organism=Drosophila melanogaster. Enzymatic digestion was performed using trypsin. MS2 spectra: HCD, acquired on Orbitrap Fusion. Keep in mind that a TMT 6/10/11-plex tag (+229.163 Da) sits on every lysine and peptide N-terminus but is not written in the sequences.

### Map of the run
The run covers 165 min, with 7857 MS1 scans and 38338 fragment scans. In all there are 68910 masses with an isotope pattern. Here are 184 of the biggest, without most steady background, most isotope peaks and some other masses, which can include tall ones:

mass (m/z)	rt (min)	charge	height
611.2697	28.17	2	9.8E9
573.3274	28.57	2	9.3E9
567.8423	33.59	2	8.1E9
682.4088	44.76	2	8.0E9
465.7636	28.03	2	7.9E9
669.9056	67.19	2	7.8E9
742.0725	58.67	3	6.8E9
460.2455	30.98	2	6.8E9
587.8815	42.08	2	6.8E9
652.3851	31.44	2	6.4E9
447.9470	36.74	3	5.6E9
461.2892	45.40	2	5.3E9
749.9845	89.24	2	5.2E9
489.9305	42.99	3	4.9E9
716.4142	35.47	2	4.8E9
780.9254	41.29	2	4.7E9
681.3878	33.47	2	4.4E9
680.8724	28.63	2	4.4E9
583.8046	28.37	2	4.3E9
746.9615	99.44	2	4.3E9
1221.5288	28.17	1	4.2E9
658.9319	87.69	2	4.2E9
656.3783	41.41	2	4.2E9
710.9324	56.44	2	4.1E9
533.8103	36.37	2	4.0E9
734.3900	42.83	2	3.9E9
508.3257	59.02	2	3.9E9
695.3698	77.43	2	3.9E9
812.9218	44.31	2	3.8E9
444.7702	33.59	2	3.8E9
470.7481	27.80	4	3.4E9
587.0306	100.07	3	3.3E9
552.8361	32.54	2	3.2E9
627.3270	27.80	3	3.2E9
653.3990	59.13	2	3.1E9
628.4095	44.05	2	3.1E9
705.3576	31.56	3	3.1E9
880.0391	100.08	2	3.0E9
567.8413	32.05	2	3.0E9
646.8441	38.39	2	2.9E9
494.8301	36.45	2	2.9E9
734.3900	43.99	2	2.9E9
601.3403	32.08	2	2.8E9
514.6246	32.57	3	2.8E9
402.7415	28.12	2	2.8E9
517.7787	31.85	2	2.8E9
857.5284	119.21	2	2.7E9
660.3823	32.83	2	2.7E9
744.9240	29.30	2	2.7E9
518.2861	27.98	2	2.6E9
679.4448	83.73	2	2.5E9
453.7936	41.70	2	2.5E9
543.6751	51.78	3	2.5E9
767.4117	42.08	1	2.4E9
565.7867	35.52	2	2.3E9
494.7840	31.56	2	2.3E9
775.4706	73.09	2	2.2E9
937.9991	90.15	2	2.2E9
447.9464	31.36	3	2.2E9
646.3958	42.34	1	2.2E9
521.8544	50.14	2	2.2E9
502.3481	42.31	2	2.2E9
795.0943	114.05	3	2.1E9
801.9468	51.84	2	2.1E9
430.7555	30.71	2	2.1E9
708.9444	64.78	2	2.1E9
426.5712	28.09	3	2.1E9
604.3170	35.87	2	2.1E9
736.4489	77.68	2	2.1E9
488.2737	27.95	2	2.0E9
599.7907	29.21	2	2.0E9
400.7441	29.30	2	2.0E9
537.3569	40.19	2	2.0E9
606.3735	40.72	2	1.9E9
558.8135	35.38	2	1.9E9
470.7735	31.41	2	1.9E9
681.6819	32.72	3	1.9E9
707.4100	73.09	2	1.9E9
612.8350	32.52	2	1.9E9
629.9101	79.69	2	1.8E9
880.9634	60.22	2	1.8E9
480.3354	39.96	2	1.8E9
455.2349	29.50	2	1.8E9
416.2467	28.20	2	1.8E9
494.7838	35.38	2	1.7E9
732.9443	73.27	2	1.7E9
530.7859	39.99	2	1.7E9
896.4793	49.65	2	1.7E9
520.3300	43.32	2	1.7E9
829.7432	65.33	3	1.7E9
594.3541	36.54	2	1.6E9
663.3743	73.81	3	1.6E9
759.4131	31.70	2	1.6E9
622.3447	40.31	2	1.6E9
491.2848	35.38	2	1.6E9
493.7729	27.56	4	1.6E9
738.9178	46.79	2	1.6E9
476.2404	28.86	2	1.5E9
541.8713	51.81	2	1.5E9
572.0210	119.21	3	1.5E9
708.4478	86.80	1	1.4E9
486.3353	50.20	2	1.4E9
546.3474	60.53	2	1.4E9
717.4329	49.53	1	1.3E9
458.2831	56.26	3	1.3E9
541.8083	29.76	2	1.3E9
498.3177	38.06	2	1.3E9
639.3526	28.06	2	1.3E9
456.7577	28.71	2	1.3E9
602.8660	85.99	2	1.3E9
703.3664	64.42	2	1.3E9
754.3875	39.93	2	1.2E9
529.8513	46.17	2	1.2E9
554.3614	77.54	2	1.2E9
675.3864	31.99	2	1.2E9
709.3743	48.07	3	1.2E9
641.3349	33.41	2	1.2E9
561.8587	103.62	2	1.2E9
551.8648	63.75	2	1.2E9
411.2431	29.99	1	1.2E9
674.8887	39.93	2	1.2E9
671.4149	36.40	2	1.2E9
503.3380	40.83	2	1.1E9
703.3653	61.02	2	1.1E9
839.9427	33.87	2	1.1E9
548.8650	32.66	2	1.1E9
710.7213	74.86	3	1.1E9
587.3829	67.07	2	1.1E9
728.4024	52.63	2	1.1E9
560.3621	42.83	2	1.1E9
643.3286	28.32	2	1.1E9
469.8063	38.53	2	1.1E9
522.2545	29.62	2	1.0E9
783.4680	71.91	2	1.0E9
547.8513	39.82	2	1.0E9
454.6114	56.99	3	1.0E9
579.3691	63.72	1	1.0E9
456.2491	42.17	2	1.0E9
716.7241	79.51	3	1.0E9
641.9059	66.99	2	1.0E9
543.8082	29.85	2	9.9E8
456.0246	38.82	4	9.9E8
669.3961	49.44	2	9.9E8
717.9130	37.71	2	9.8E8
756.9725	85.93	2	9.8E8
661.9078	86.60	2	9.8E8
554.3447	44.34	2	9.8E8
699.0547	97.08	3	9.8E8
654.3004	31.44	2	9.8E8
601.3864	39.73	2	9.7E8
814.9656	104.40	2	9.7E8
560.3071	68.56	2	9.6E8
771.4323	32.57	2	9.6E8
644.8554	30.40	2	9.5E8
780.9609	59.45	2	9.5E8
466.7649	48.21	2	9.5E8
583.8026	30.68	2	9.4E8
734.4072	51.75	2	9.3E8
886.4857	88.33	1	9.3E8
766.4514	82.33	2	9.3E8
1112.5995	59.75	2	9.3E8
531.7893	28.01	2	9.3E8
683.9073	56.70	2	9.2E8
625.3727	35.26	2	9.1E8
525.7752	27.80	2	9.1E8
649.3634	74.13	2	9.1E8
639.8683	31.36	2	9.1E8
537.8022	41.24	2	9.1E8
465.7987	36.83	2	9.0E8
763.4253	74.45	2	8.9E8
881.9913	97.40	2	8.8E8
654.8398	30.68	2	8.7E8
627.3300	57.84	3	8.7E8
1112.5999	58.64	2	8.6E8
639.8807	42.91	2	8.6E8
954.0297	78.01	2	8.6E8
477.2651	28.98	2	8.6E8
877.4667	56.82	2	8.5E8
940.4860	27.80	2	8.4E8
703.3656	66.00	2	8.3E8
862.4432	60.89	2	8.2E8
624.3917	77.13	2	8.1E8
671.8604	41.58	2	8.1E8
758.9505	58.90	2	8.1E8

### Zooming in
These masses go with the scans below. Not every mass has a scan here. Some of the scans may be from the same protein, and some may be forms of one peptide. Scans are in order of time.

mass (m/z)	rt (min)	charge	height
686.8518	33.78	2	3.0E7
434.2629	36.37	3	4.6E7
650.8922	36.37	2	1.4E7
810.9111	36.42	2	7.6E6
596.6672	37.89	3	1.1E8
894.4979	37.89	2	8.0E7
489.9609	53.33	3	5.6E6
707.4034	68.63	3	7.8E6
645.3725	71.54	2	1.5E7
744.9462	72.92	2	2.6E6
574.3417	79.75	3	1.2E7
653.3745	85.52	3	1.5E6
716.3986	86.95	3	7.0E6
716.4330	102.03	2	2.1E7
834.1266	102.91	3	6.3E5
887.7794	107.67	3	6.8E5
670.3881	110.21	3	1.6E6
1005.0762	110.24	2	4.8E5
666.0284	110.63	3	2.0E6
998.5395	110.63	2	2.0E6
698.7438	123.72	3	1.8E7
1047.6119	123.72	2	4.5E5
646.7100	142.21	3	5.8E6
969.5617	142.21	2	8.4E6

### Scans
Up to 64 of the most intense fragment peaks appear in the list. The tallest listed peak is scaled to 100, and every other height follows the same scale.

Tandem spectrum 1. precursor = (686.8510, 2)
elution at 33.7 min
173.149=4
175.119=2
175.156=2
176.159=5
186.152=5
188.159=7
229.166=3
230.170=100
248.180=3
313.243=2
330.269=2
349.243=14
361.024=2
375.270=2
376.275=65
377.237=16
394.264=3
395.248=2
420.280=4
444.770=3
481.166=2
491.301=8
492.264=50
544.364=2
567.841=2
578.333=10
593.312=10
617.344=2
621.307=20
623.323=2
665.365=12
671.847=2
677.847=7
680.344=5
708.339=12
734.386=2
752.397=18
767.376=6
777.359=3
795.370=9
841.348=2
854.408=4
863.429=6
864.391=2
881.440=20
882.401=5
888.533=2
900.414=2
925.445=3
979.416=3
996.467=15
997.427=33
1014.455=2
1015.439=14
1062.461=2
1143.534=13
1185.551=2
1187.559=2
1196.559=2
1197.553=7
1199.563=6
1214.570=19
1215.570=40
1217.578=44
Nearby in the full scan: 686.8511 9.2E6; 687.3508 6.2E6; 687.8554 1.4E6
Sequences that fit:
#1 FDESSSDK	very strong
Peak identities: 230.170 [intact tag], 349.243 [a1], 376.275 [y1], 377.237 [b1], 491.301 [y2], 492.264 [b2], 578.333 [y3], 593.312 [a3], 621.307 [b3], 665.365 [y4], 677.847 [prec-H2O^2], 680.344 [a4], 708.339 [b4], 734.386 [y5-H2O], 752.397 [y5], 767.376 [a5], 777.359 [b5-H2O], 795.370 [b5], 854.408 [a6], 863.429 [y6-H2O], 864.391 [b6-H2O], 881.440 [y6], 882.401 [b6], 979.416 [b7-H2O], 996.467 [y7], 997.427 [b7]

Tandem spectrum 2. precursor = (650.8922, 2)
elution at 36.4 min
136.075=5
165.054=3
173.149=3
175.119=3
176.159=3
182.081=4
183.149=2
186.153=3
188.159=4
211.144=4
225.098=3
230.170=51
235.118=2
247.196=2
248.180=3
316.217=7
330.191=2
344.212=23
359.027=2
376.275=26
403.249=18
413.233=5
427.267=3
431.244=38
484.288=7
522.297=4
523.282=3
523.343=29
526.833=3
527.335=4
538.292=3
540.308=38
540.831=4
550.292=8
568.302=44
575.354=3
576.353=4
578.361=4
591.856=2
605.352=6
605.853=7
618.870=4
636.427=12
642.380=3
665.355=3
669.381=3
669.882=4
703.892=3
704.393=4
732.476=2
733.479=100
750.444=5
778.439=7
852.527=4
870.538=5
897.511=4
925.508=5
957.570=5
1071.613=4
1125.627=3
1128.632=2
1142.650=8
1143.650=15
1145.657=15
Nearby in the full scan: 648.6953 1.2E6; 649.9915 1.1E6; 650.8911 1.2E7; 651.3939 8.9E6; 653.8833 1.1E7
Sequences that fit:
#1 NSHPLFK	very strong
Peak identities: 183.149 [internal-PL-CO], 211.144 [internal-PL], 225.098 [internal-SH], 230.170 [intact tag], 235.118 [internal-HP], 316.217 [a1], 344.212 [b1], 376.275 [y1], 403.249 [a2], 413.233 [b2-H2O], 431.244 [b2], 523.343 [y2], 540.308 [a3], 550.292 [b3-H2O], 568.302 [b3], 636.427 [y3], 642.380 [prec-NH3^2], 665.355 [b4], 733.479 [y4], 750.444 [a5], 778.439 [b5], 870.538 [y5], 897.511 [a6], 925.508 [b6], 957.570 [y6]

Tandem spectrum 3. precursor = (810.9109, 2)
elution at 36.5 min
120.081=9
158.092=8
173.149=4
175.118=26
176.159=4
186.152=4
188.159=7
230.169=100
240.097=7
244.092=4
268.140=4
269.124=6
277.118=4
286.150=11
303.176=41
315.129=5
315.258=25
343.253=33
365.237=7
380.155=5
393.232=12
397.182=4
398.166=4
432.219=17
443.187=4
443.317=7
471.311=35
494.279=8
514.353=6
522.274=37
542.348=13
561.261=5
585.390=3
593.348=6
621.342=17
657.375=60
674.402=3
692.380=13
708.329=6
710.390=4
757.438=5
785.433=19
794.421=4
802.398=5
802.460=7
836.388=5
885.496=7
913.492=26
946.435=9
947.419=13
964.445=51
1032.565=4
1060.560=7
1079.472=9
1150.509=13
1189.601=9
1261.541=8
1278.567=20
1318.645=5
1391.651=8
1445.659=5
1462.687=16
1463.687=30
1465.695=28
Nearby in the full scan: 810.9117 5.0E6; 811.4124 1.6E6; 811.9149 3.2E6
Sequences that fit:
#1 LQADQQFEEQR	very strong
Peak identities: 120.081 [imm F], 158.092 [y1-NH3], 175.118 [y1], 230.169 [intact tag], 244.092 [internal-DQ], 277.118 [internal-FE], 286.150 [y2-NH3], 303.176 [y2], 315.129 [internal-QAD], 315.258 [a1], 343.253 [b1], 432.219 [y3], 443.187 [internal-QADQ], 443.317 [a2], 471.311 [b2], 514.353 [a3], 542.348 [b3], 561.261 [y4], 657.375 [b4], 708.329 [y5], 757.438 [a5], 785.433 [b5], 802.398 [prec-NH3^2], 836.388 [y6], 885.496 [a6], 913.492 [b6], 946.435 [y7-H2O], 947.419 [y7-NH3], 964.445 [y7], 1032.565 [a7], 1060.560 [b7], 1079.472 [y8], 1150.509 [y9], 1189.601 [b8], 1261.541 [y10-NH3], 1278.567 [y10], 1318.645 [b9]

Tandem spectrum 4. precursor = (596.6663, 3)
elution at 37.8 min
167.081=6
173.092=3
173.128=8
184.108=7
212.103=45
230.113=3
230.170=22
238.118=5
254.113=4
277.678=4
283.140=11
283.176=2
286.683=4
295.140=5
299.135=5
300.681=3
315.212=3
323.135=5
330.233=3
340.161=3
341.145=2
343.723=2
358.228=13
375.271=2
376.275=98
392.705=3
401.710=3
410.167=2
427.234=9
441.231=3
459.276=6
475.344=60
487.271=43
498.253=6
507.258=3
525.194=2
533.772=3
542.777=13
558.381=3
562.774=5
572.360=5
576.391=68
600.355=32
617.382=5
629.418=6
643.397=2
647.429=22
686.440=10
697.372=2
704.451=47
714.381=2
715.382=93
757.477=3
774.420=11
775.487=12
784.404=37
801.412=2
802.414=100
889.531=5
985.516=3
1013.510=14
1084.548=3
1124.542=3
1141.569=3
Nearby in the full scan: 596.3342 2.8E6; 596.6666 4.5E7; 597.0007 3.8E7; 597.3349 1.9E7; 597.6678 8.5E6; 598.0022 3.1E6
Sequences that fit:
#1 QEIDSPNAGATVK	very strong
Peak identities: 173.092 [internal-AT], 184.108 [internal-PN-CO], 212.103 [internal-PN], 230.113 [internal-GAT], 230.170 [intact tag], 283.140 [internal-PNA], 299.135 [internal-SPN], 315.212 [y4-H2O^2], 330.233 [a1], 340.161 [internal-PNAG], 343.723 [y5-H2O^2], 358.228 [b1], 376.275 [y1], 459.276 [a2], 475.344 [y2], 487.271 [b2], 558.381 [y3-H2O], 572.360 [a3], 576.391 [y3], 600.355 [b3], 629.418 [y4-H2O], 647.429 [y4], 686.440 [y5-H2O], 697.372 [b4-H2O], 704.451 [y5], 715.382 [b4], 757.477 [y6-H2O], 774.420 [a5], 775.487 [y6], 784.404 [b5-H2O], 802.414 [b5], 889.531 [y7], 985.516 [a7], 1013.510 [b7], 1084.548 [b8], 1124.542 [b9-NH3], 1141.569 [b9]

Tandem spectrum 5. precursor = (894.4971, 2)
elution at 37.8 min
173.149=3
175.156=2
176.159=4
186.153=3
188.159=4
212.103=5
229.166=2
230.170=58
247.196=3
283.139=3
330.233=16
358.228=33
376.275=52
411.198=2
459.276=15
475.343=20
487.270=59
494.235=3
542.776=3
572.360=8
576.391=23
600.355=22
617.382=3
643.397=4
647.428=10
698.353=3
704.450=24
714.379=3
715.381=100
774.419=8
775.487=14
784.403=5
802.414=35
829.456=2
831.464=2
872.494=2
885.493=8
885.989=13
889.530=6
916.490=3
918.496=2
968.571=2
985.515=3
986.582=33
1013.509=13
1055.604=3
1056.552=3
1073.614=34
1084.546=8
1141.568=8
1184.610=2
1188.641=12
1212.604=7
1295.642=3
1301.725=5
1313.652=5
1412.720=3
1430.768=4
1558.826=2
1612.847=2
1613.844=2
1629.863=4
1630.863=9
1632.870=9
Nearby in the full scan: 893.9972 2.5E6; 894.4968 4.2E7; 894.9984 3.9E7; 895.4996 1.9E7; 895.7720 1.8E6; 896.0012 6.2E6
The same neutral mass as scan 4, in a different charge state and at about the same time. The peaks in common include scan 4's b9, y1, y2, y3, y4, y5, y6 and y7.
Sequences that fit:
#1 QEIDSPNAGATVK	very strong
Peak identities: 212.103 [internal-PN], 230.170 [intact tag], 283.139 [internal-PNA], 330.233 [a1], 358.228 [b1], 376.275 [y1], 411.198 [internal-PNAGA], 459.276 [a2], 475.343 [y2], 487.270 [b2], 572.360 [a3], 576.391 [y3], 600.355 [b3], 647.428 [y4], 698.353 [b4-NH3], 704.450 [y5], 715.381 [b4], 774.419 [a5], 775.487 [y6], 784.403 [b5-H2O], 802.414 [b5], 885.493 [prec-H2O^2], 885.989 [prec-NH3^2], 889.530 [y7], 968.571 [y8-H2O], 985.515 [a7], 986.582 [y8], 1013.509 [b7], 1055.604 [y9-H2O], 1056.552 [a8], 1073.614 [y9], 1084.546 [b8], 1141.568 [b9], 1184.610 [a10], 1188.641 [y10], 1212.604 [b10], 1295.642 [b11-H2O], 1301.725 [y11], 1313.652 [b11], 1412.720 [b12], 1430.768 [y12]

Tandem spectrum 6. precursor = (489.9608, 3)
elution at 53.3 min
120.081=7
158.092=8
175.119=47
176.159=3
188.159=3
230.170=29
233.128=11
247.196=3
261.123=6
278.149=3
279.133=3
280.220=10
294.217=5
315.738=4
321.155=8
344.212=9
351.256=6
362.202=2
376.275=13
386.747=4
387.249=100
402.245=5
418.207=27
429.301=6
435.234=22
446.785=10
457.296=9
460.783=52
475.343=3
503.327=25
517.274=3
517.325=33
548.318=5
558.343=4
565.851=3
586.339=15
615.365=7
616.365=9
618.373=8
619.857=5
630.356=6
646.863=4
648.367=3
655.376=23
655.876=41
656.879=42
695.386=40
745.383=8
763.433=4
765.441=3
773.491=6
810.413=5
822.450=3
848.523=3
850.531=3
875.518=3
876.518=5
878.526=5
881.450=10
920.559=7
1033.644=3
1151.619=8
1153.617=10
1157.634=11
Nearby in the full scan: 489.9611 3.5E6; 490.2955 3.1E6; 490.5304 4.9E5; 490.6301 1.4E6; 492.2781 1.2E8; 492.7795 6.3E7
Sequences that fit:
#1 KADFIPYR	very strong
Peak identities: 120.081 [imm F], 158.092 [y1-NH3], 175.119 [y1], 230.170 [intact tag], 233.128 [internal-PY-CO], 261.123 [internal-PY], 294.217 [b1^2], 321.155 [y2-NH3], 387.249 [b3^2], 418.207 [y3-NH3], 435.234 [y3], 460.783 [b4^2], 517.325 [b5^2], 548.318 [y4], 565.851 [b6^2], 695.386 [y5], 773.491 [b3], 810.413 [y6], 881.450 [y7], 920.559 [b4], 1033.644 [b5]

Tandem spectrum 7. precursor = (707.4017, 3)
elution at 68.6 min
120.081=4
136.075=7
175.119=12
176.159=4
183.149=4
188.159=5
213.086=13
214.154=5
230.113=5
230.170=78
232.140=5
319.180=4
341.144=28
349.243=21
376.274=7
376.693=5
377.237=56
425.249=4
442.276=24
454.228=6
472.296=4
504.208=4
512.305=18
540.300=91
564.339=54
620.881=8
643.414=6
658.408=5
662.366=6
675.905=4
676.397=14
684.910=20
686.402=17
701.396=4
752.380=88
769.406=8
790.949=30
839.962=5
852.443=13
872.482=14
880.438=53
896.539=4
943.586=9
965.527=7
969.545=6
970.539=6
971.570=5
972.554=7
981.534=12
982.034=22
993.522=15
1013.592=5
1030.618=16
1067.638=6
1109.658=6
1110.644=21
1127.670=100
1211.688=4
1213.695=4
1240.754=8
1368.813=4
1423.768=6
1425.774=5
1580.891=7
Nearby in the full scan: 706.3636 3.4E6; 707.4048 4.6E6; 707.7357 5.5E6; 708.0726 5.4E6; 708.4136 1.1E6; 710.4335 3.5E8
Sequences that fit:
#1 FYPDQLPSGSKPIGR	very strong
Peak identities: 120.081 [imm F], 136.075 [imm Y], 175.119 [y1], 213.086 [internal-PD], 230.170 [intact tag], 232.140 [y2], 341.144 [internal-PDQ], 349.243 [a1], 377.237 [b1], 425.249 [y4-NH3], 442.276 [y4], 454.228 [internal-PDQL], 472.296 [y7^2], 504.208 [internal-YPDQ], 512.305 [a2], 540.300 [b2], 564.339 [y9^2], 620.881 [y10^2], 675.905 [y11-H2O^2], 676.397 [y11-NH3^2], 684.910 [y11^2], 686.402 [internal-PSGSK], 701.396 [prec-H2O^3], 752.380 [b4], 790.949 [y13^2], 839.962 [b11^2], 852.443 [a5], 872.482 [y14^2], 880.438 [b5], 943.586 [y7], 965.527 [a6], 993.522 [b6], 1013.592 [y8-NH3], 1030.618 [y8], 1109.658 [y9-H2O], 1110.644 [y9-NH3], 1127.670 [y9], 1240.754 [y10], 1368.813 [y11], 1580.891 [y13]

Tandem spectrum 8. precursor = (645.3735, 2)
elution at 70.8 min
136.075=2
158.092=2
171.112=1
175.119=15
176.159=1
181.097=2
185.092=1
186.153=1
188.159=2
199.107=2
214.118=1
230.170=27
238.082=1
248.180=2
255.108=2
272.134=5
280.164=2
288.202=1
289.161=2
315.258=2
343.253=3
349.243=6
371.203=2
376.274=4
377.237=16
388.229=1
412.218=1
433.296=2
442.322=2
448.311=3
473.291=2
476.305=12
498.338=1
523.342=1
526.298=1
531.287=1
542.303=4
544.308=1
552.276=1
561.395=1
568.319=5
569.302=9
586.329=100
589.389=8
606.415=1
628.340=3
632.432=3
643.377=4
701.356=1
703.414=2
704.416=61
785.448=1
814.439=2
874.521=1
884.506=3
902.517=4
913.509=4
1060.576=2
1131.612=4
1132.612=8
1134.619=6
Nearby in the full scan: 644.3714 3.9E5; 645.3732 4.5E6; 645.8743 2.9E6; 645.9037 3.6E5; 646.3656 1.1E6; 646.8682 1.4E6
Sequences that fit:
#1 FVLDPTVNR	very strong
Peak identities: 158.092 [y1-NH3], 171.112 [internal-PT-CO], 175.119 [y1], 181.097 [internal-PT-H2O], 199.107 [internal-PT], 214.118 [internal-VN], 230.170 [intact tag], 272.134 [y2-NH3], 289.161 [y2], 349.243 [a1], 371.203 [y3-NH3], 377.237 [b1], 388.229 [y3], 412.218 [internal-PTVN], 448.311 [a2], 476.305 [b2], 561.395 [a3], 568.319 [y5-H2O], 569.302 [y5-NH3], 586.329 [y5], 589.389 [b3], 701.356 [y6], 704.416 [b4], 814.439 [y7], 874.521 [a6], 884.506 [b6-H2O], 902.517 [b6], 913.509 [y8]

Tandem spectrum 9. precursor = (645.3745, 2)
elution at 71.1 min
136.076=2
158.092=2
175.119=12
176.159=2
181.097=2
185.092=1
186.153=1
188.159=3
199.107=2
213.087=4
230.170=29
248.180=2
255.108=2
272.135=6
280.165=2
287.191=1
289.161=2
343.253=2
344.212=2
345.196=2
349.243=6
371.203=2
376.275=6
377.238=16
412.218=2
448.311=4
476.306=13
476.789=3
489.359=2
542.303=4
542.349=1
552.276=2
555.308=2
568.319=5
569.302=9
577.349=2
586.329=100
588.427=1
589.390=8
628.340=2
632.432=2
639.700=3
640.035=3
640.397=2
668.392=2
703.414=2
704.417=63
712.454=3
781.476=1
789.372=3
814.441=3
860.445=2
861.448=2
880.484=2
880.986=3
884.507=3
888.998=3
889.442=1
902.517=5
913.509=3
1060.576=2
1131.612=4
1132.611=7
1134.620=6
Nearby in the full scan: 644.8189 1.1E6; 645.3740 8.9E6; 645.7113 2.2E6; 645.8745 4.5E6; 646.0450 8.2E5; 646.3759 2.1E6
Same precursor as scan 8 and at about the same time. Recurring here: scan 8's b3, b4, b6, y1, y2, y5, y7 and y8.
Sequences that fit:
#1 FVLDPTVNR	very strong
Peak identities: 158.092 [y1-NH3], 175.119 [y1], 181.097 [internal-PT-H2O], 185.092 [internal-DP-CO], 199.107 [internal-PT], 213.087 [internal-DP], 230.170 [intact tag], 272.135 [y2-NH3], 289.161 [y2], 349.243 [a1], 371.203 [y3-NH3], 377.238 [b1], 412.218 [internal-PTVN], 448.311 [a2], 476.306 [b2], 568.319 [y5-H2O], 569.302 [y5-NH3], 586.329 [y5], 589.390 [b3], 704.417 [b4], 814.441 [y7], 884.507 [b6-H2O], 902.517 [b6], 913.509 [y8]

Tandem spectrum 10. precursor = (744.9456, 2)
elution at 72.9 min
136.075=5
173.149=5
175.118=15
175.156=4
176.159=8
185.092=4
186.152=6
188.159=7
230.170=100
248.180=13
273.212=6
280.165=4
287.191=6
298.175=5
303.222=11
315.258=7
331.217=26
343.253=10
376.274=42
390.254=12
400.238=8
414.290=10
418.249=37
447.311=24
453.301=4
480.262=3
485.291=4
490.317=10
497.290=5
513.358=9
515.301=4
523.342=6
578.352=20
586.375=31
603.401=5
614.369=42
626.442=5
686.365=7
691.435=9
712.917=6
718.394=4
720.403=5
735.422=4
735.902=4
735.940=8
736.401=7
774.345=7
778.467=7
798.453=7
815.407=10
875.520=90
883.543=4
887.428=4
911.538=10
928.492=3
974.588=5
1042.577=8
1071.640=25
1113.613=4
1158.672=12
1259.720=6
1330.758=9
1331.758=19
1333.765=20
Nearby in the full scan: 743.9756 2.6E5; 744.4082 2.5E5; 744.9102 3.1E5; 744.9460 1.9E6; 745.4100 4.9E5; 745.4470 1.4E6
Sequences that fit:
#1 TSPVPSLMAK	very strong
Peak identities: 185.092 [internal-SP], 230.170 [intact tag], 280.165 [internal-PSL-H2O], 298.175 [internal-PSL], 303.222 [a1], 331.217 [b1], 376.274 [y1], 390.254 [a2], 400.238 [b2-H2O], 418.249 [b2], 447.311 [y2], 497.290 [b3-H2O], 515.301 [b3], 578.352 [y3], 586.375 [a4], 614.369 [b4], 691.435 [y4], 735.940 [prec-H2O^2], 778.467 [y5], 798.453 [b6], 875.520 [y6], 883.543 [a7], 911.538 [b7], 974.588 [y7], 1042.577 [b8], 1071.640 [y8], 1113.613 [b9], 1158.672 [y9]

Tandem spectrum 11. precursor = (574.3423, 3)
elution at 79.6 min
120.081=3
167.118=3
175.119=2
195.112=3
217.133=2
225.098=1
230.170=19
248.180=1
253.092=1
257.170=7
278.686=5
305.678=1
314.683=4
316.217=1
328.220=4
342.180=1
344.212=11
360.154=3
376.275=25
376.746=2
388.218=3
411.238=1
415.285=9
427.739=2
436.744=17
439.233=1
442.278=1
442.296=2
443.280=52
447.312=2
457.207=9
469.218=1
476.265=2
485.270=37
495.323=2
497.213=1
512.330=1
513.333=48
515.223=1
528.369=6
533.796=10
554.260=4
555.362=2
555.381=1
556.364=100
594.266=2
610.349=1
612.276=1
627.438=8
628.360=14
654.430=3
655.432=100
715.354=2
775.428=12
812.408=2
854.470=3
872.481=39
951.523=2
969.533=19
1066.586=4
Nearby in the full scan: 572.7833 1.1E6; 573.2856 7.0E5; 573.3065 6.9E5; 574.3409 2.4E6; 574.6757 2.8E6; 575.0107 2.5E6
Sequences that fit:
#1 NVLVPPPFDHK	very strong
Peak identities: 120.081 [imm F], 167.118 [internal-PP-CO], 195.112 [internal-PP], 225.098 [internal-DH-CO], 230.170 [intact tag], 253.092 [internal-DH], 257.170 [y2^2], 305.678 [y3-H2O^2], 314.683 [y3^2], 316.217 [a1], 342.180 [internal-PPF], 344.212 [b1], 360.154 [internal-PFD], 376.275 [y1], 388.218 [y4^2], 415.285 [a2], 427.739 [y5-H2O^2], 436.744 [y5^2], 439.233 [internal-PPPF], 443.280 [b2], 457.207 [internal-PPFD], 476.265 [y6-H2O^2], 485.270 [y6^2], 495.323 [y2-H2O], 497.213 [internal-PFDH], 513.333 [y2], 528.369 [a3], 533.796 [y7^2], 554.260 [internal-PPPFD], 556.364 [b3], 594.266 [internal-PPFDH], 610.349 [y3-H2O], 627.438 [a4], 628.360 [y3], 655.432 [b4], 775.428 [y4], 854.470 [y5-H2O], 872.481 [y5], 951.523 [y6-H2O], 969.533 [y6], 1066.586 [y7]

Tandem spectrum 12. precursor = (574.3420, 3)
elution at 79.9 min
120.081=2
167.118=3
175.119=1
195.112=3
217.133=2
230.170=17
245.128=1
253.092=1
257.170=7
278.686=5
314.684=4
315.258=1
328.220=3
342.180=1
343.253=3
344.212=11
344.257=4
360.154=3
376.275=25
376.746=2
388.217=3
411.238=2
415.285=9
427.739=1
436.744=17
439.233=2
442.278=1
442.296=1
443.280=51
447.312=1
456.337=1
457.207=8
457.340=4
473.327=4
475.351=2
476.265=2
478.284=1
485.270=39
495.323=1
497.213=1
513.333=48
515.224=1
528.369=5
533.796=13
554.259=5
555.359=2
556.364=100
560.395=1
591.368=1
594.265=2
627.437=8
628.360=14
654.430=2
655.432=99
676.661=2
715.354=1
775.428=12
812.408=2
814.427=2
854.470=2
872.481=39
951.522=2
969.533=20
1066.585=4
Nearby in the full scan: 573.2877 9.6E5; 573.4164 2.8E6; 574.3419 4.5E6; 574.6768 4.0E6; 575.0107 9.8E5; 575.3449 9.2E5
Same precursor as scan 11 and at about the same time. Shared peaks include that scan's y4, y4^2, y5, y5^2, y6, y6^2, y7 and y7^2.
Sequences that fit:
#1 NVLVPPPFDHK	very strong
Peak identities: 120.081 [imm F], 167.118 [internal-PP-CO], 195.112 [internal-PP], 217.133 [internal-PF-CO], 230.170 [intact tag], 245.128 [internal-PF], 253.092 [internal-DH], 257.170 [y2^2], 314.684 [y3^2], 342.180 [internal-PPF], 344.212 [b1], 360.154 [internal-PFD], 376.275 [y1], 388.217 [y4^2], 415.285 [a2], 427.739 [y5-H2O^2], 436.744 [y5^2], 439.233 [internal-PPPF], 443.280 [b2], 457.207 [internal-PPFD], 476.265 [y6-H2O^2], 485.270 [y6^2], 495.323 [y2-H2O], 497.213 [internal-PFDH], 513.333 [y2], 528.369 [a3], 533.796 [y7^2], 554.259 [internal-PPPFD], 556.364 [b3], 594.265 [internal-PPFDH], 627.437 [a4], 628.360 [y3], 655.432 [b4], 775.428 [y4], 854.470 [y5-H2O], 872.481 [y5], 951.522 [y6-H2O], 969.533 [y6], 1066.585 [y7]

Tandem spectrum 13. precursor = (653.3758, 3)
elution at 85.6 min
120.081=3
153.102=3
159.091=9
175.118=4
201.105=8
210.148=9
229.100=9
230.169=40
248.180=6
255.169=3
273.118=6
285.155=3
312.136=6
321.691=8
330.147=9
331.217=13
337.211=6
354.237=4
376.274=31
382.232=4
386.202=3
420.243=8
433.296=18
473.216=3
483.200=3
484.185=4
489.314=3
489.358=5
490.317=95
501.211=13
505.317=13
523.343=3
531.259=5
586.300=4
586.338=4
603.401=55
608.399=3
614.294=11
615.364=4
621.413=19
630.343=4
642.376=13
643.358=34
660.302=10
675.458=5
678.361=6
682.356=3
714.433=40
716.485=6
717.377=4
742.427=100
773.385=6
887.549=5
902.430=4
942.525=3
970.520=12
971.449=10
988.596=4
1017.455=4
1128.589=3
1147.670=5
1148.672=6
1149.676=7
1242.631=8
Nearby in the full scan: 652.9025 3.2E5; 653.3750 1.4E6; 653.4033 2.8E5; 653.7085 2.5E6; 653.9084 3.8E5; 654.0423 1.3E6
Sequences that fit:
#1 TPTGGVPMTGNLLGGK	very strong
Peak identities: 201.105 [internal-PM-CO], 229.100 [internal-PM], 230.169 [intact tag], 273.118 [internal-TGN], 285.155 [internal-GNL], 312.136 [internal-PMT-H2O], 330.147 [internal-PMT], 331.217 [b1], 376.274 [y1], 386.202 [internal-TGNL], 433.296 [y2], 490.317 [y3], 501.211 [internal-PMTGN], 586.338 [b4], 603.401 [y4], 614.294 [internal-PMTGNL], 615.364 [a5], 643.358 [b5], 714.433 [a6], 716.485 [y5], 742.427 [b6], 887.549 [y7], 942.525 [a8], 970.520 [b8], 988.596 [y8], 1128.589 [b10], 1242.631 [b11]

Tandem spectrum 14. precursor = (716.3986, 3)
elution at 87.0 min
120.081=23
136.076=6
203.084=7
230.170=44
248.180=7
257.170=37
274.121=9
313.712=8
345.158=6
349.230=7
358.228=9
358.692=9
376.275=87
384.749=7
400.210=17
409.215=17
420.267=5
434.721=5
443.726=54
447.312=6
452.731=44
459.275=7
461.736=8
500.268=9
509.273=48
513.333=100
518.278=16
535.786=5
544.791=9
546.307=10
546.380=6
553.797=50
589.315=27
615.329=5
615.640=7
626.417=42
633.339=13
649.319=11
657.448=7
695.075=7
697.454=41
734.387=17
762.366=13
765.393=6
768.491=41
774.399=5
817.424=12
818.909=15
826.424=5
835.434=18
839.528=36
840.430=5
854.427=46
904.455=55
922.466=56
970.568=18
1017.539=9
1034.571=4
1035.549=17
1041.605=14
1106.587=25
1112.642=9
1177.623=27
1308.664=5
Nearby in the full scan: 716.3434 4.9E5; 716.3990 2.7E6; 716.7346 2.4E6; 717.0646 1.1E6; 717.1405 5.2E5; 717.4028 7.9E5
Sequences that fit:
#1 QTSSTTSLAAMAAALHK	very strong
Peak identities: 203.084 [internal-AM], 230.170 [intact tag], 257.170 [y2^2], 274.121 [internal-AAM], 313.712 [y3^2], 345.158 [internal-AAMA], 349.230 [y4^2], 358.228 [b1], 376.275 [y1], 384.749 [y5^2], 420.267 [y6^2], 459.275 [b2], 513.333 [y2], 546.307 [b3], 615.329 [b4-H2O], 626.417 [y3], 633.339 [b4], 697.454 [y4], 734.387 [b5], 768.491 [y5], 817.424 [b6-H2O], 835.434 [b6], 839.528 [y6], 904.455 [b7-H2O], 922.466 [b7], 970.568 [y7], 1017.539 [b8-H2O], 1035.549 [b8], 1041.605 [y8], 1106.587 [b9], 1112.642 [y9], 1177.623 [b10], 1308.664 [b11]

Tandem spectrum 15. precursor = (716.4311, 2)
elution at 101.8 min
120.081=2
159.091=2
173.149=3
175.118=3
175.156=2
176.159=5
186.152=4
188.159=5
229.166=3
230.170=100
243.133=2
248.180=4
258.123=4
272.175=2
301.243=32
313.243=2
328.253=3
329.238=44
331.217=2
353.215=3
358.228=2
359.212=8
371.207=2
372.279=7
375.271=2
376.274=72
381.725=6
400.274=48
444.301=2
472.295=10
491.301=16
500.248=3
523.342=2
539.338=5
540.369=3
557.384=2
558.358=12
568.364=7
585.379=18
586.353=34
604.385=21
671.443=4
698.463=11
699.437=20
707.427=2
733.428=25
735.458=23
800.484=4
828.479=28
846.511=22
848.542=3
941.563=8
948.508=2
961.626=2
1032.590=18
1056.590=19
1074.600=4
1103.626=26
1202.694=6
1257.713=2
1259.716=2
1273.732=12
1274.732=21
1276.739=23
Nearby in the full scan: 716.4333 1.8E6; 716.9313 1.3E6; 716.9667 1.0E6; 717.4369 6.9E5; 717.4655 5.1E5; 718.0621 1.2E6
Sequences that fit:
#1 VAWLELDK	very strong
Peak identities: 159.091 [imm W], 230.170 [intact tag], 243.133 [internal-LE], 258.123 [internal-AW], 301.243 [a1], 329.238 [b1], 371.207 [internal-AWL], 372.279 [a2], 376.274 [y1], 400.274 [b2], 491.301 [y2], 500.248 [internal-AWLE], 558.358 [a3], 586.353 [b3], 604.385 [y3], 671.443 [a4], 699.437 [b4], 707.427 [prec-H2O^2], 733.428 [y4], 800.484 [a5], 828.479 [b5], 846.511 [y5], 941.563 [b6], 1032.590 [y6], 1056.590 [b7], 1103.626 [y7]
Another precursor seems to contribute: EILIPVYK/2 at m/z 716.96, with 472.295 [b2], 539.338 [y2], 585.379 [b3], 698.463 [b4], 735.458 [y4], 848.542 [y5], 961.626 [y6]

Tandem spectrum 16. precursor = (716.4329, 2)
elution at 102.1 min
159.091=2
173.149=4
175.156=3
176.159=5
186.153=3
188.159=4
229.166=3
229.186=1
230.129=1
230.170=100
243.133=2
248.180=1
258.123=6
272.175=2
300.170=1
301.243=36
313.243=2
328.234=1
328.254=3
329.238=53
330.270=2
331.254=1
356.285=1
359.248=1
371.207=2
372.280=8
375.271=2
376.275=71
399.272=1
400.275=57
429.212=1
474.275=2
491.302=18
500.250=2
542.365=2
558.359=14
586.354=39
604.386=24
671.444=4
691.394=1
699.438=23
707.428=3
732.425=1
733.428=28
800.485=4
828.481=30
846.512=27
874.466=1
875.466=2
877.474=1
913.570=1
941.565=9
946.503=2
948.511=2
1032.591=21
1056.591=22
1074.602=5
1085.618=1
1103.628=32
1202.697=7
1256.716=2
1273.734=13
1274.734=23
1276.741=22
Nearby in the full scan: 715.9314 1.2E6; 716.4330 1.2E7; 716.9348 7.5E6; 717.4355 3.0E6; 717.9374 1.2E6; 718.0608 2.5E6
Same precursor as scan 15 and at about the same time. Shared peaks include that scan's b7, y1, y2, y3, y4, y5, y6 and y7.
Sequences that fit:
#1 VAWLELDK	very strong
Peak identities: 159.091 [imm W], 230.129 [internal-AW-CO], 230.170 [intact tag], 243.133 [internal-LE], 258.123 [internal-AW], 272.175 [internal-WL-CO], 300.170 [internal-WL], 301.243 [a1], 329.238 [b1], 359.248 [y1-NH3], 371.207 [internal-AWL], 372.280 [a2], 376.275 [y1], 400.275 [b2], 429.212 [internal-WLE], 474.275 [y2-NH3], 491.302 [y2], 500.250 [internal-AWLE], 558.359 [a3], 586.354 [b3], 604.386 [y3], 671.444 [a4], 699.438 [b4], 707.428 [prec-H2O^2], 733.428 [y4], 800.485 [a5], 828.481 [b5], 846.512 [y5], 913.570 [a6], 941.565 [b6], 1032.591 [y6], 1056.591 [b7], 1085.618 [y7-H2O], 1103.628 [y7]

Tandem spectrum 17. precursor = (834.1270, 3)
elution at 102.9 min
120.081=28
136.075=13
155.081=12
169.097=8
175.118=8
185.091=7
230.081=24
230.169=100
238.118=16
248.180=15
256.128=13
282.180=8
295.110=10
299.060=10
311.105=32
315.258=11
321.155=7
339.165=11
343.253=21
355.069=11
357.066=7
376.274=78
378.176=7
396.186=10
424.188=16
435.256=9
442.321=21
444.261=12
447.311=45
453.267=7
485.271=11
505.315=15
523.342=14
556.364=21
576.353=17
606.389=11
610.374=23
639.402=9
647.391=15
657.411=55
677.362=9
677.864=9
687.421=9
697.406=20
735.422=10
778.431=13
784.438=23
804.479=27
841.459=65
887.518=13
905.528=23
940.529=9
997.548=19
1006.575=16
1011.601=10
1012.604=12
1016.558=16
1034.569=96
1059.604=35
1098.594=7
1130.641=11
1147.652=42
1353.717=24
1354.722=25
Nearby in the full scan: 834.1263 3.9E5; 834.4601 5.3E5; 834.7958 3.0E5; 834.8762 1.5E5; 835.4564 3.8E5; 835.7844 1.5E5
Sequences that fit:
#1 IVNTFTEIPGTTGVGSSYAK	very strong
Peak identities: 120.081 [imm F], 136.075 [imm Y], 155.081 [internal-PG], 230.169 [intact tag], 238.118 [internal-PGT-H2O], 256.128 [internal-PGT], 315.258 [a1], 343.253 [b1], 376.274 [y1], 442.321 [b2], 447.311 [y2], 556.364 [b3], 610.374 [y3], 639.402 [b4-H2O], 657.411 [b4], 677.362 [y12^2], 677.864 [y12^2 isotope], 697.406 [y4], 784.438 [y5], 804.479 [b5], 841.459 [y6], 887.518 [b6-H2O], 905.528 [b6], 940.529 [y7], 997.548 [y8], 1006.575 [a7], 1016.558 [b7-H2O], 1034.569 [b7], 1098.594 [y9], 1147.652 [b8], 1353.717 [y12], 1354.722 [y12 isotope]

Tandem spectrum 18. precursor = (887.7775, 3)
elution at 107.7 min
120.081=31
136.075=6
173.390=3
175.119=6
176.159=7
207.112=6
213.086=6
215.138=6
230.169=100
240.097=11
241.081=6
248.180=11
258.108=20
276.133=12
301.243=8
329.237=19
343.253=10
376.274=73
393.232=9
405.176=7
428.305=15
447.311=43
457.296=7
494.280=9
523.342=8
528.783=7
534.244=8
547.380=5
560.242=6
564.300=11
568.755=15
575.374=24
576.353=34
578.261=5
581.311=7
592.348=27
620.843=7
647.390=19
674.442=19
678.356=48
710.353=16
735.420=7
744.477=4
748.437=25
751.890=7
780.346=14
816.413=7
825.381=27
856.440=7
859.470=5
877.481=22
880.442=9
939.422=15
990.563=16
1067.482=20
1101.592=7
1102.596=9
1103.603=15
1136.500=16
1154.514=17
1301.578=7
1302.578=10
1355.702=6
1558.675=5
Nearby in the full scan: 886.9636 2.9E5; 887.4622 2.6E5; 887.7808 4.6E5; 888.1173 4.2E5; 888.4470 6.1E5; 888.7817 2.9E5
Sequences that fit:
#1 YTSEDNQSFQEIIETAEAK	very strong
Peak identities: 120.081 [imm F], 136.075 [imm Y], 230.169 [intact tag], 240.097 [internal-QE-H2O], 258.108 [internal-QE], 276.133 [internal-FQ], 376.274 [y1], 393.232 [b1], 405.176 [internal-FQE], 447.311 [y2], 494.280 [b2], 576.353 [y3], 581.311 [b3], 647.390 [y4], 710.353 [b4], 748.437 [y5], 825.381 [b5], 859.470 [y6-H2O], 877.481 [y6], 939.422 [b6], 990.563 [y7], 1067.482 [b7], 1136.500 [b8-H2O], 1154.514 [b8], 1301.578 [b9], 1302.578 [b9 isotope], 1558.675 [b11]

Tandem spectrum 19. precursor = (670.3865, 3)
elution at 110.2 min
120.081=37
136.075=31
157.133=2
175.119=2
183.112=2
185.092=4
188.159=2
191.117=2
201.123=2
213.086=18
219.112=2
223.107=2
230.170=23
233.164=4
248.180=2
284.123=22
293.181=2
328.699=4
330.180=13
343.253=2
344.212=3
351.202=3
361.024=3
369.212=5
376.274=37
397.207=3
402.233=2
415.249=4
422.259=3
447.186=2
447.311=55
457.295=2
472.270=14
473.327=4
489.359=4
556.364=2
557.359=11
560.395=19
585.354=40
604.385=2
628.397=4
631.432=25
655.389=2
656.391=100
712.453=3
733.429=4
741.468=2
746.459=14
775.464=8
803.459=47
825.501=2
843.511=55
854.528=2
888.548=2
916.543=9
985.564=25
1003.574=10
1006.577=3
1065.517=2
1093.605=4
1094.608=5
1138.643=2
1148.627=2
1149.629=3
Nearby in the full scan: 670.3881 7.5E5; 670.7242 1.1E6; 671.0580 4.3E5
Sequences that fit:
#1 GGAGLAFISYPDAIAK	very strong
Peak identities: 120.081 [imm F], 136.075 [imm Y], 183.112 [internal-IS-H2O], 185.092 [internal-PD-CO], 191.117 [internal-AF-CO], 201.123 [internal-IS], 213.086 [internal-PD], 219.112 [internal-AF], 230.170 [intact tag], 284.123 [internal-PDA], 344.212 [b2], 376.274 [y1], 397.207 [internal-PDAI], 415.249 [b3], 422.259 [y6^2], 447.186 [internal-YPDA], 447.311 [y2], 472.270 [b4], 557.359 [a5], 560.395 [y3], 585.354 [b5], 628.397 [a6], 631.432 [y4], 656.391 [b6], 746.459 [y5], 775.464 [a7], 803.459 [b7], 825.501 [y6-H2O], 843.511 [y6], 888.548 [a8], 916.543 [b8], 985.564 [b9-H2O], 1003.574 [b9], 1006.577 [y7], 1093.605 [y8], 1094.608 [y8 isotope], 1148.627 [b10-H2O], 1149.629 [b10-H2O isotope]

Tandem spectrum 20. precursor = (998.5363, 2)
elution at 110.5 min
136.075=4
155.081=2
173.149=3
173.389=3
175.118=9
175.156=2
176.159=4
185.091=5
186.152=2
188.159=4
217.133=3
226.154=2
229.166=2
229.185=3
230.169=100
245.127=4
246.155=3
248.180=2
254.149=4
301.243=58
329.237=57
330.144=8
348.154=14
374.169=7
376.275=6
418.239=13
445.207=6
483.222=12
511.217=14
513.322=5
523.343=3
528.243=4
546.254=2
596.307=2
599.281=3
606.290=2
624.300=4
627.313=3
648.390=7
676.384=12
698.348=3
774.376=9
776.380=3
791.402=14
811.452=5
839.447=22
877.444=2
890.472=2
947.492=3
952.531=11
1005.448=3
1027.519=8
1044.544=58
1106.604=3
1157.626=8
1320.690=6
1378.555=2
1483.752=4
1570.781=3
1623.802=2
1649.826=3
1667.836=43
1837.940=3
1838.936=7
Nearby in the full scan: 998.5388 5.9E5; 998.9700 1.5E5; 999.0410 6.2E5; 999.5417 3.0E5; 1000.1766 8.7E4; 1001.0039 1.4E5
Sequences that fit:
#1 VPSYYIPGVPFEATAR	very strong
Peak identities: 136.075 [imm Y], 155.081 [internal-PG], 175.118 [y1], 185.091 [internal-PS], 217.133 [internal-PF-CO], 230.169 [intact tag], 245.127 [internal-PF], 246.155 [y2], 254.149 [internal-PGV], 301.243 [a1], 329.237 [b1], 330.144 [internal-PSY-H2O], 348.154 [internal-PSY], 374.169 [internal-PFE], 418.239 [y4], 445.207 [internal-PFEA], 511.217 [internal-PSYY], 513.322 [b3], 546.254 [internal-PFEAT], 624.300 [internal-PSYYI], 627.313 [internal-PGVPFE], 648.390 [a4], 676.384 [b4], 774.376 [y7-NH3], 791.402 [y7], 811.452 [a5], 839.447 [b5], 890.472 [y8], 947.492 [y9], 952.531 [b6], 1027.519 [y10-NH3], 1044.544 [y10], 1106.604 [b8], 1157.626 [y11], 1320.690 [y12], 1483.752 [y13], 1570.781 [y14], 1649.826 [y15-H2O], 1667.836 [y15]

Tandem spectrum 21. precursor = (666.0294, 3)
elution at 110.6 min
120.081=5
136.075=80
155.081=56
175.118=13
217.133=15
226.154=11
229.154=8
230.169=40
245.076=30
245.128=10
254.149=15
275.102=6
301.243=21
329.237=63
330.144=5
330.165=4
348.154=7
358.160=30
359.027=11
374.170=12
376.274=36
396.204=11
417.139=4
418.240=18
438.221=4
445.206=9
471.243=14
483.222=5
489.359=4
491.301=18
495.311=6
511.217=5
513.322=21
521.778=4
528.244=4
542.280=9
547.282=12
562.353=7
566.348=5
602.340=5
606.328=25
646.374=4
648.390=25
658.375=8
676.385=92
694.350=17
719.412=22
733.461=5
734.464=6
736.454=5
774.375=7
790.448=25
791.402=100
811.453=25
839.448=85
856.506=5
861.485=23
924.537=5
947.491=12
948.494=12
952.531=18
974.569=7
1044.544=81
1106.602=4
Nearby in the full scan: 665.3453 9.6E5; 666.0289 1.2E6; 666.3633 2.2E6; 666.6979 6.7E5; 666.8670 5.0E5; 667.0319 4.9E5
The same neutral mass as scan 20, at another charge and at about the same time. The peaks in common include that scan's b5, b6, b8, y1, y4, y7, y9 and y10.
Sequences that fit:
#1 VPSYYIPGVPFEATAR	very strong
Peak identities: 120.081 [imm F], 136.075 [imm Y], 155.081 [internal-PG], 175.118 [y1], 217.133 [internal-PF-CO], 230.169 [intact tag], 245.128 [internal-PF], 254.149 [internal-PGV], 301.243 [a1], 329.237 [b1], 330.144 [internal-PSY-H2O], 348.154 [internal-PSY], 374.170 [internal-PFE], 396.204 [y7^2], 418.240 [y4], 445.206 [internal-PFEA], 495.311 [b3-H2O], 511.217 [internal-PSYY], 513.322 [b3], 547.282 [y5], 648.390 [a4], 658.375 [b4-H2O], 676.385 [b4], 694.350 [y6], 774.375 [y7-NH3], 791.402 [y7], 811.453 [a5], 839.448 [b5], 924.537 [a6], 947.491 [y9], 948.494 [y9 isotope], 952.531 [b6], 1044.544 [y10], 1106.602 [b8]

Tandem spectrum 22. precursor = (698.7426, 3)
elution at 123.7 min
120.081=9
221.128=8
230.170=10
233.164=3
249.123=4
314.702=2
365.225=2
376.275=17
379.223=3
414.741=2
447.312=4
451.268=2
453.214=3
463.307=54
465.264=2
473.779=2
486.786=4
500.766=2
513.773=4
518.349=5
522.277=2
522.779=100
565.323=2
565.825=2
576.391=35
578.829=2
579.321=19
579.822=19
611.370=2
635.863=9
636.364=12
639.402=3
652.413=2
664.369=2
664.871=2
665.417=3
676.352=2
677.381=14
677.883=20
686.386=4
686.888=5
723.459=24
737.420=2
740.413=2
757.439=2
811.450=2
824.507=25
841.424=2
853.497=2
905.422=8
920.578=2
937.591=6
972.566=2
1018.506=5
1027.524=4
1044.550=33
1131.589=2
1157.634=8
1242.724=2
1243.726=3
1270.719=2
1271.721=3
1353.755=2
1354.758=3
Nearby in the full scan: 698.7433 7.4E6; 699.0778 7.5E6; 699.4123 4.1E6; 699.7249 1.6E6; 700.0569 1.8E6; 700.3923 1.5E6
Sequences that fit:
#1 RIEEATDILTFLSK	very strong
Peak identities: 120.081 [imm F], 221.128 [internal-TF-CO], 230.170 [intact tag], 249.123 [internal-TF], 314.702 [b3^2], 376.275 [y1], 379.223 [b4^2], 414.741 [b5^2], 463.307 [y2], 465.264 [b6^2], 513.773 [b7-H2O^2], 522.779 [b7^2], 576.391 [y3], 579.321 [b8^2], 579.822 [b8^2 isotope], 611.370 [b3-NH3], 635.863 [b9^2], 636.364 [b9^2 isotope], 677.381 [b10-H2O^2], 677.883 [b10-H2O^2 isotope], 686.386 [b10^2], 686.888 [b10^2 isotope], 723.459 [y4], 740.413 [b4-NH3], 757.439 [b4], 811.450 [b5-NH3], 824.507 [y5], 937.591 [y6], 1027.524 [b7-NH3], 1044.550 [b7], 1157.634 [b8], 1242.724 [a9], 1243.726 [a9 isotope], 1270.719 [b9], 1271.721 [b9 isotope], 1353.755 [b10-H2O], 1354.758 [b10-H2O isotope]
Another precursor seems to contribute: GM[+15.9949]LENDLLLSTFAAK/3 at m/z 699.72, with 447.312 [y2], 518.349 [y3], 665.417 [y4], 676.352 [b4], 853.497 [y6], 905.422 [b6], 1018.506 [b7], 1131.589 [b8]

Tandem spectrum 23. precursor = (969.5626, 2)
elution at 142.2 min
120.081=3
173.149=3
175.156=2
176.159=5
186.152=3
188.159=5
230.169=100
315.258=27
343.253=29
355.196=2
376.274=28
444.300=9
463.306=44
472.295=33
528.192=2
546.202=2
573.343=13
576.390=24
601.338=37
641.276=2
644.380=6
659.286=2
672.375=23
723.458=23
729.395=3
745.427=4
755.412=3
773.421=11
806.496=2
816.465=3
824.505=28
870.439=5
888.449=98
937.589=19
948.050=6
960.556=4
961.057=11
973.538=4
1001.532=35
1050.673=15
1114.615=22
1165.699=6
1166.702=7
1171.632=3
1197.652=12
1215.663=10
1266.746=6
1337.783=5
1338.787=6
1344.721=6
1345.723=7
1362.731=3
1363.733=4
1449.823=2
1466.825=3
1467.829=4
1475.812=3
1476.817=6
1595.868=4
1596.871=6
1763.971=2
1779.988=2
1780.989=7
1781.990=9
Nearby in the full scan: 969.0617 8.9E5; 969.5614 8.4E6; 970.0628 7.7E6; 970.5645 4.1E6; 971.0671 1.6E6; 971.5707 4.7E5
Relative to scan 22, the neutral mass is about 156.10 Da lighter. Recurring here: scan 22's y1, y2, y3, y4, y5 and y6. Shifted by that mass: that scan's b4 to 601.338 (b3 here), b7 to 888.449 (b6 here), b8 to 1001.532 (b7 here), b9 to 1114.615 (b8 here).
Sequences that fit:
#1 IEEATDILTFLSK	very strong
Peak identities: 120.081 [imm F], 230.169 [intact tag], 315.258 [a1], 343.253 [b1], 376.274 [y1], 444.300 [a2], 463.306 [y2], 472.295 [b2], 573.343 [a3], 576.390 [y3], 601.338 [b3], 644.380 [a4], 672.375 [b4], 723.458 [y4], 745.427 [a5], 755.412 [b5-H2O], 773.421 [b5], 806.496 [y5-H2O], 824.505 [y5], 870.439 [b6-H2O], 888.449 [b6], 937.589 [y6], 960.556 [prec-H2O^2], 973.538 [a7], 1001.532 [b7], 1050.673 [y7], 1114.615 [b8], 1165.699 [y8], 1166.702 [y8 isotope], 1197.652 [b9-H2O], 1215.663 [b9], 1266.746 [y9], 1337.783 [y10], 1338.787 [y10 isotope], 1344.721 [b10-H2O], 1345.723 [b10-H2O isotope], 1362.731 [b10], 1363.733 [b10 isotope], 1466.825 [y11], 1467.829 [y11 isotope], 1475.812 [b11], 1595.868 [y12], 1596.871 [y12 isotope]

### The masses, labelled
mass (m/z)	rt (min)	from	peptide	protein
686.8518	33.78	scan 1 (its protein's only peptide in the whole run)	FDESSSDK	pHCl-1 (rests on one peptide)
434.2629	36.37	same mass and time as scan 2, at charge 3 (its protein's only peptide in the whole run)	NSHPLFK	mt:Cyt-b (rests on one peptide)
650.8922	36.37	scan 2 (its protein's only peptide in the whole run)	NSHPLFK	mt:Cyt-b (rests on one peptide)
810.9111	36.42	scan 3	LQADQQFEEQR	unc-104
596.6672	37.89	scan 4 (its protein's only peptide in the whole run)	QEIDSPNAGATVK	Hrb87F (rests on one peptide)
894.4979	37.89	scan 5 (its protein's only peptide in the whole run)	QEIDSPNAGATVK	Hrb87F (rests on one peptide)
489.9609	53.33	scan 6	KADFIPYR	unc-104
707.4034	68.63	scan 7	FYPDQLPSGSKPIGR	teq
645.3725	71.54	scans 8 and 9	FVLDPTVNR	Tep3
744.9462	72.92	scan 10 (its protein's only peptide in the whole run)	TSPVPSLMAK	LD23868p (Q9W461) (rests on one peptide)
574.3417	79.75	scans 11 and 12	NVLVPPPFDHK	teq
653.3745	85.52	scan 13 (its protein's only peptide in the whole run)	TPTGGVPMTGNLLGGK	cindr (rests on one peptide)
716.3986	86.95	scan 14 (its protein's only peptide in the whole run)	QTSSTTSLAAMAAALHK	ine (rests on one peptide)
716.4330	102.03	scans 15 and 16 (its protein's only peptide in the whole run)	VAWLELDK	Uqcc1 (rests on one peptide)
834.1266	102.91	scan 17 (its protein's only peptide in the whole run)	IVNTFTEIPGTTGVGSSYAK	Motor (rests on one peptide)
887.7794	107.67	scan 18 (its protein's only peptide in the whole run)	YTSEDNQSFQEIIETAEAK	Es2 (rests on one peptide)
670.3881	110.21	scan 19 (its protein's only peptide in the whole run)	GGAGLAFISYPDAIAK	Transporter (B6CLF8) (rests on one peptide)
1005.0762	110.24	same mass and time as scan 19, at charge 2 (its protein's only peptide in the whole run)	GGAGLAFISYPDAIAK	Transporter (B6CLF8) (rests on one peptide)
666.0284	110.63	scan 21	VPSYYIPGVPFEATAR	Tep3
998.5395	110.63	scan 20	VPSYYIPGVPFEATAR	Tep3
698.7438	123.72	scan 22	RIEEATDILTFLSK	Prolyl endopeptidase (Q9VKW5)
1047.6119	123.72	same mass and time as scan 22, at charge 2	RIEEATDILTFLSK	Prolyl endopeptidase (Q9VKW5)
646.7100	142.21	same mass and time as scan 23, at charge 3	IEEATDILTFLSK	Prolyl endopeptidase (Q9VKW5)
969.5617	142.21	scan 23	IEEATDILTFLSK	Prolyl endopeptidase (Q9VKW5)

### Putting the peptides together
- Scans 3 and 6: 2 peptides of Kinesin-like protein unc-104 (unc-104, A1ZAJ2). These scans cover residues 297-304 and 640-650 of its 1670 residues.
- Scans 7, 11 and 12: 2 peptides of Tequila, isoform G (teq, Q9VSU2). These scans cover residues 1754-1768 and 1930-1940 of its 2792 residues.
- Scans 8, 9, 20 and 21: 2 peptides of TEP1-F (Tep3, Q9NFV6). These scans cover residues 345-360 and 1279-1287 of its 1469 residues.
- Scans 22 and 23: 2 peptides of Prolyl endopeptidase (Dmel\CG5355, Q9VKW5). These scans cover residues 734-747 of its 756 residues.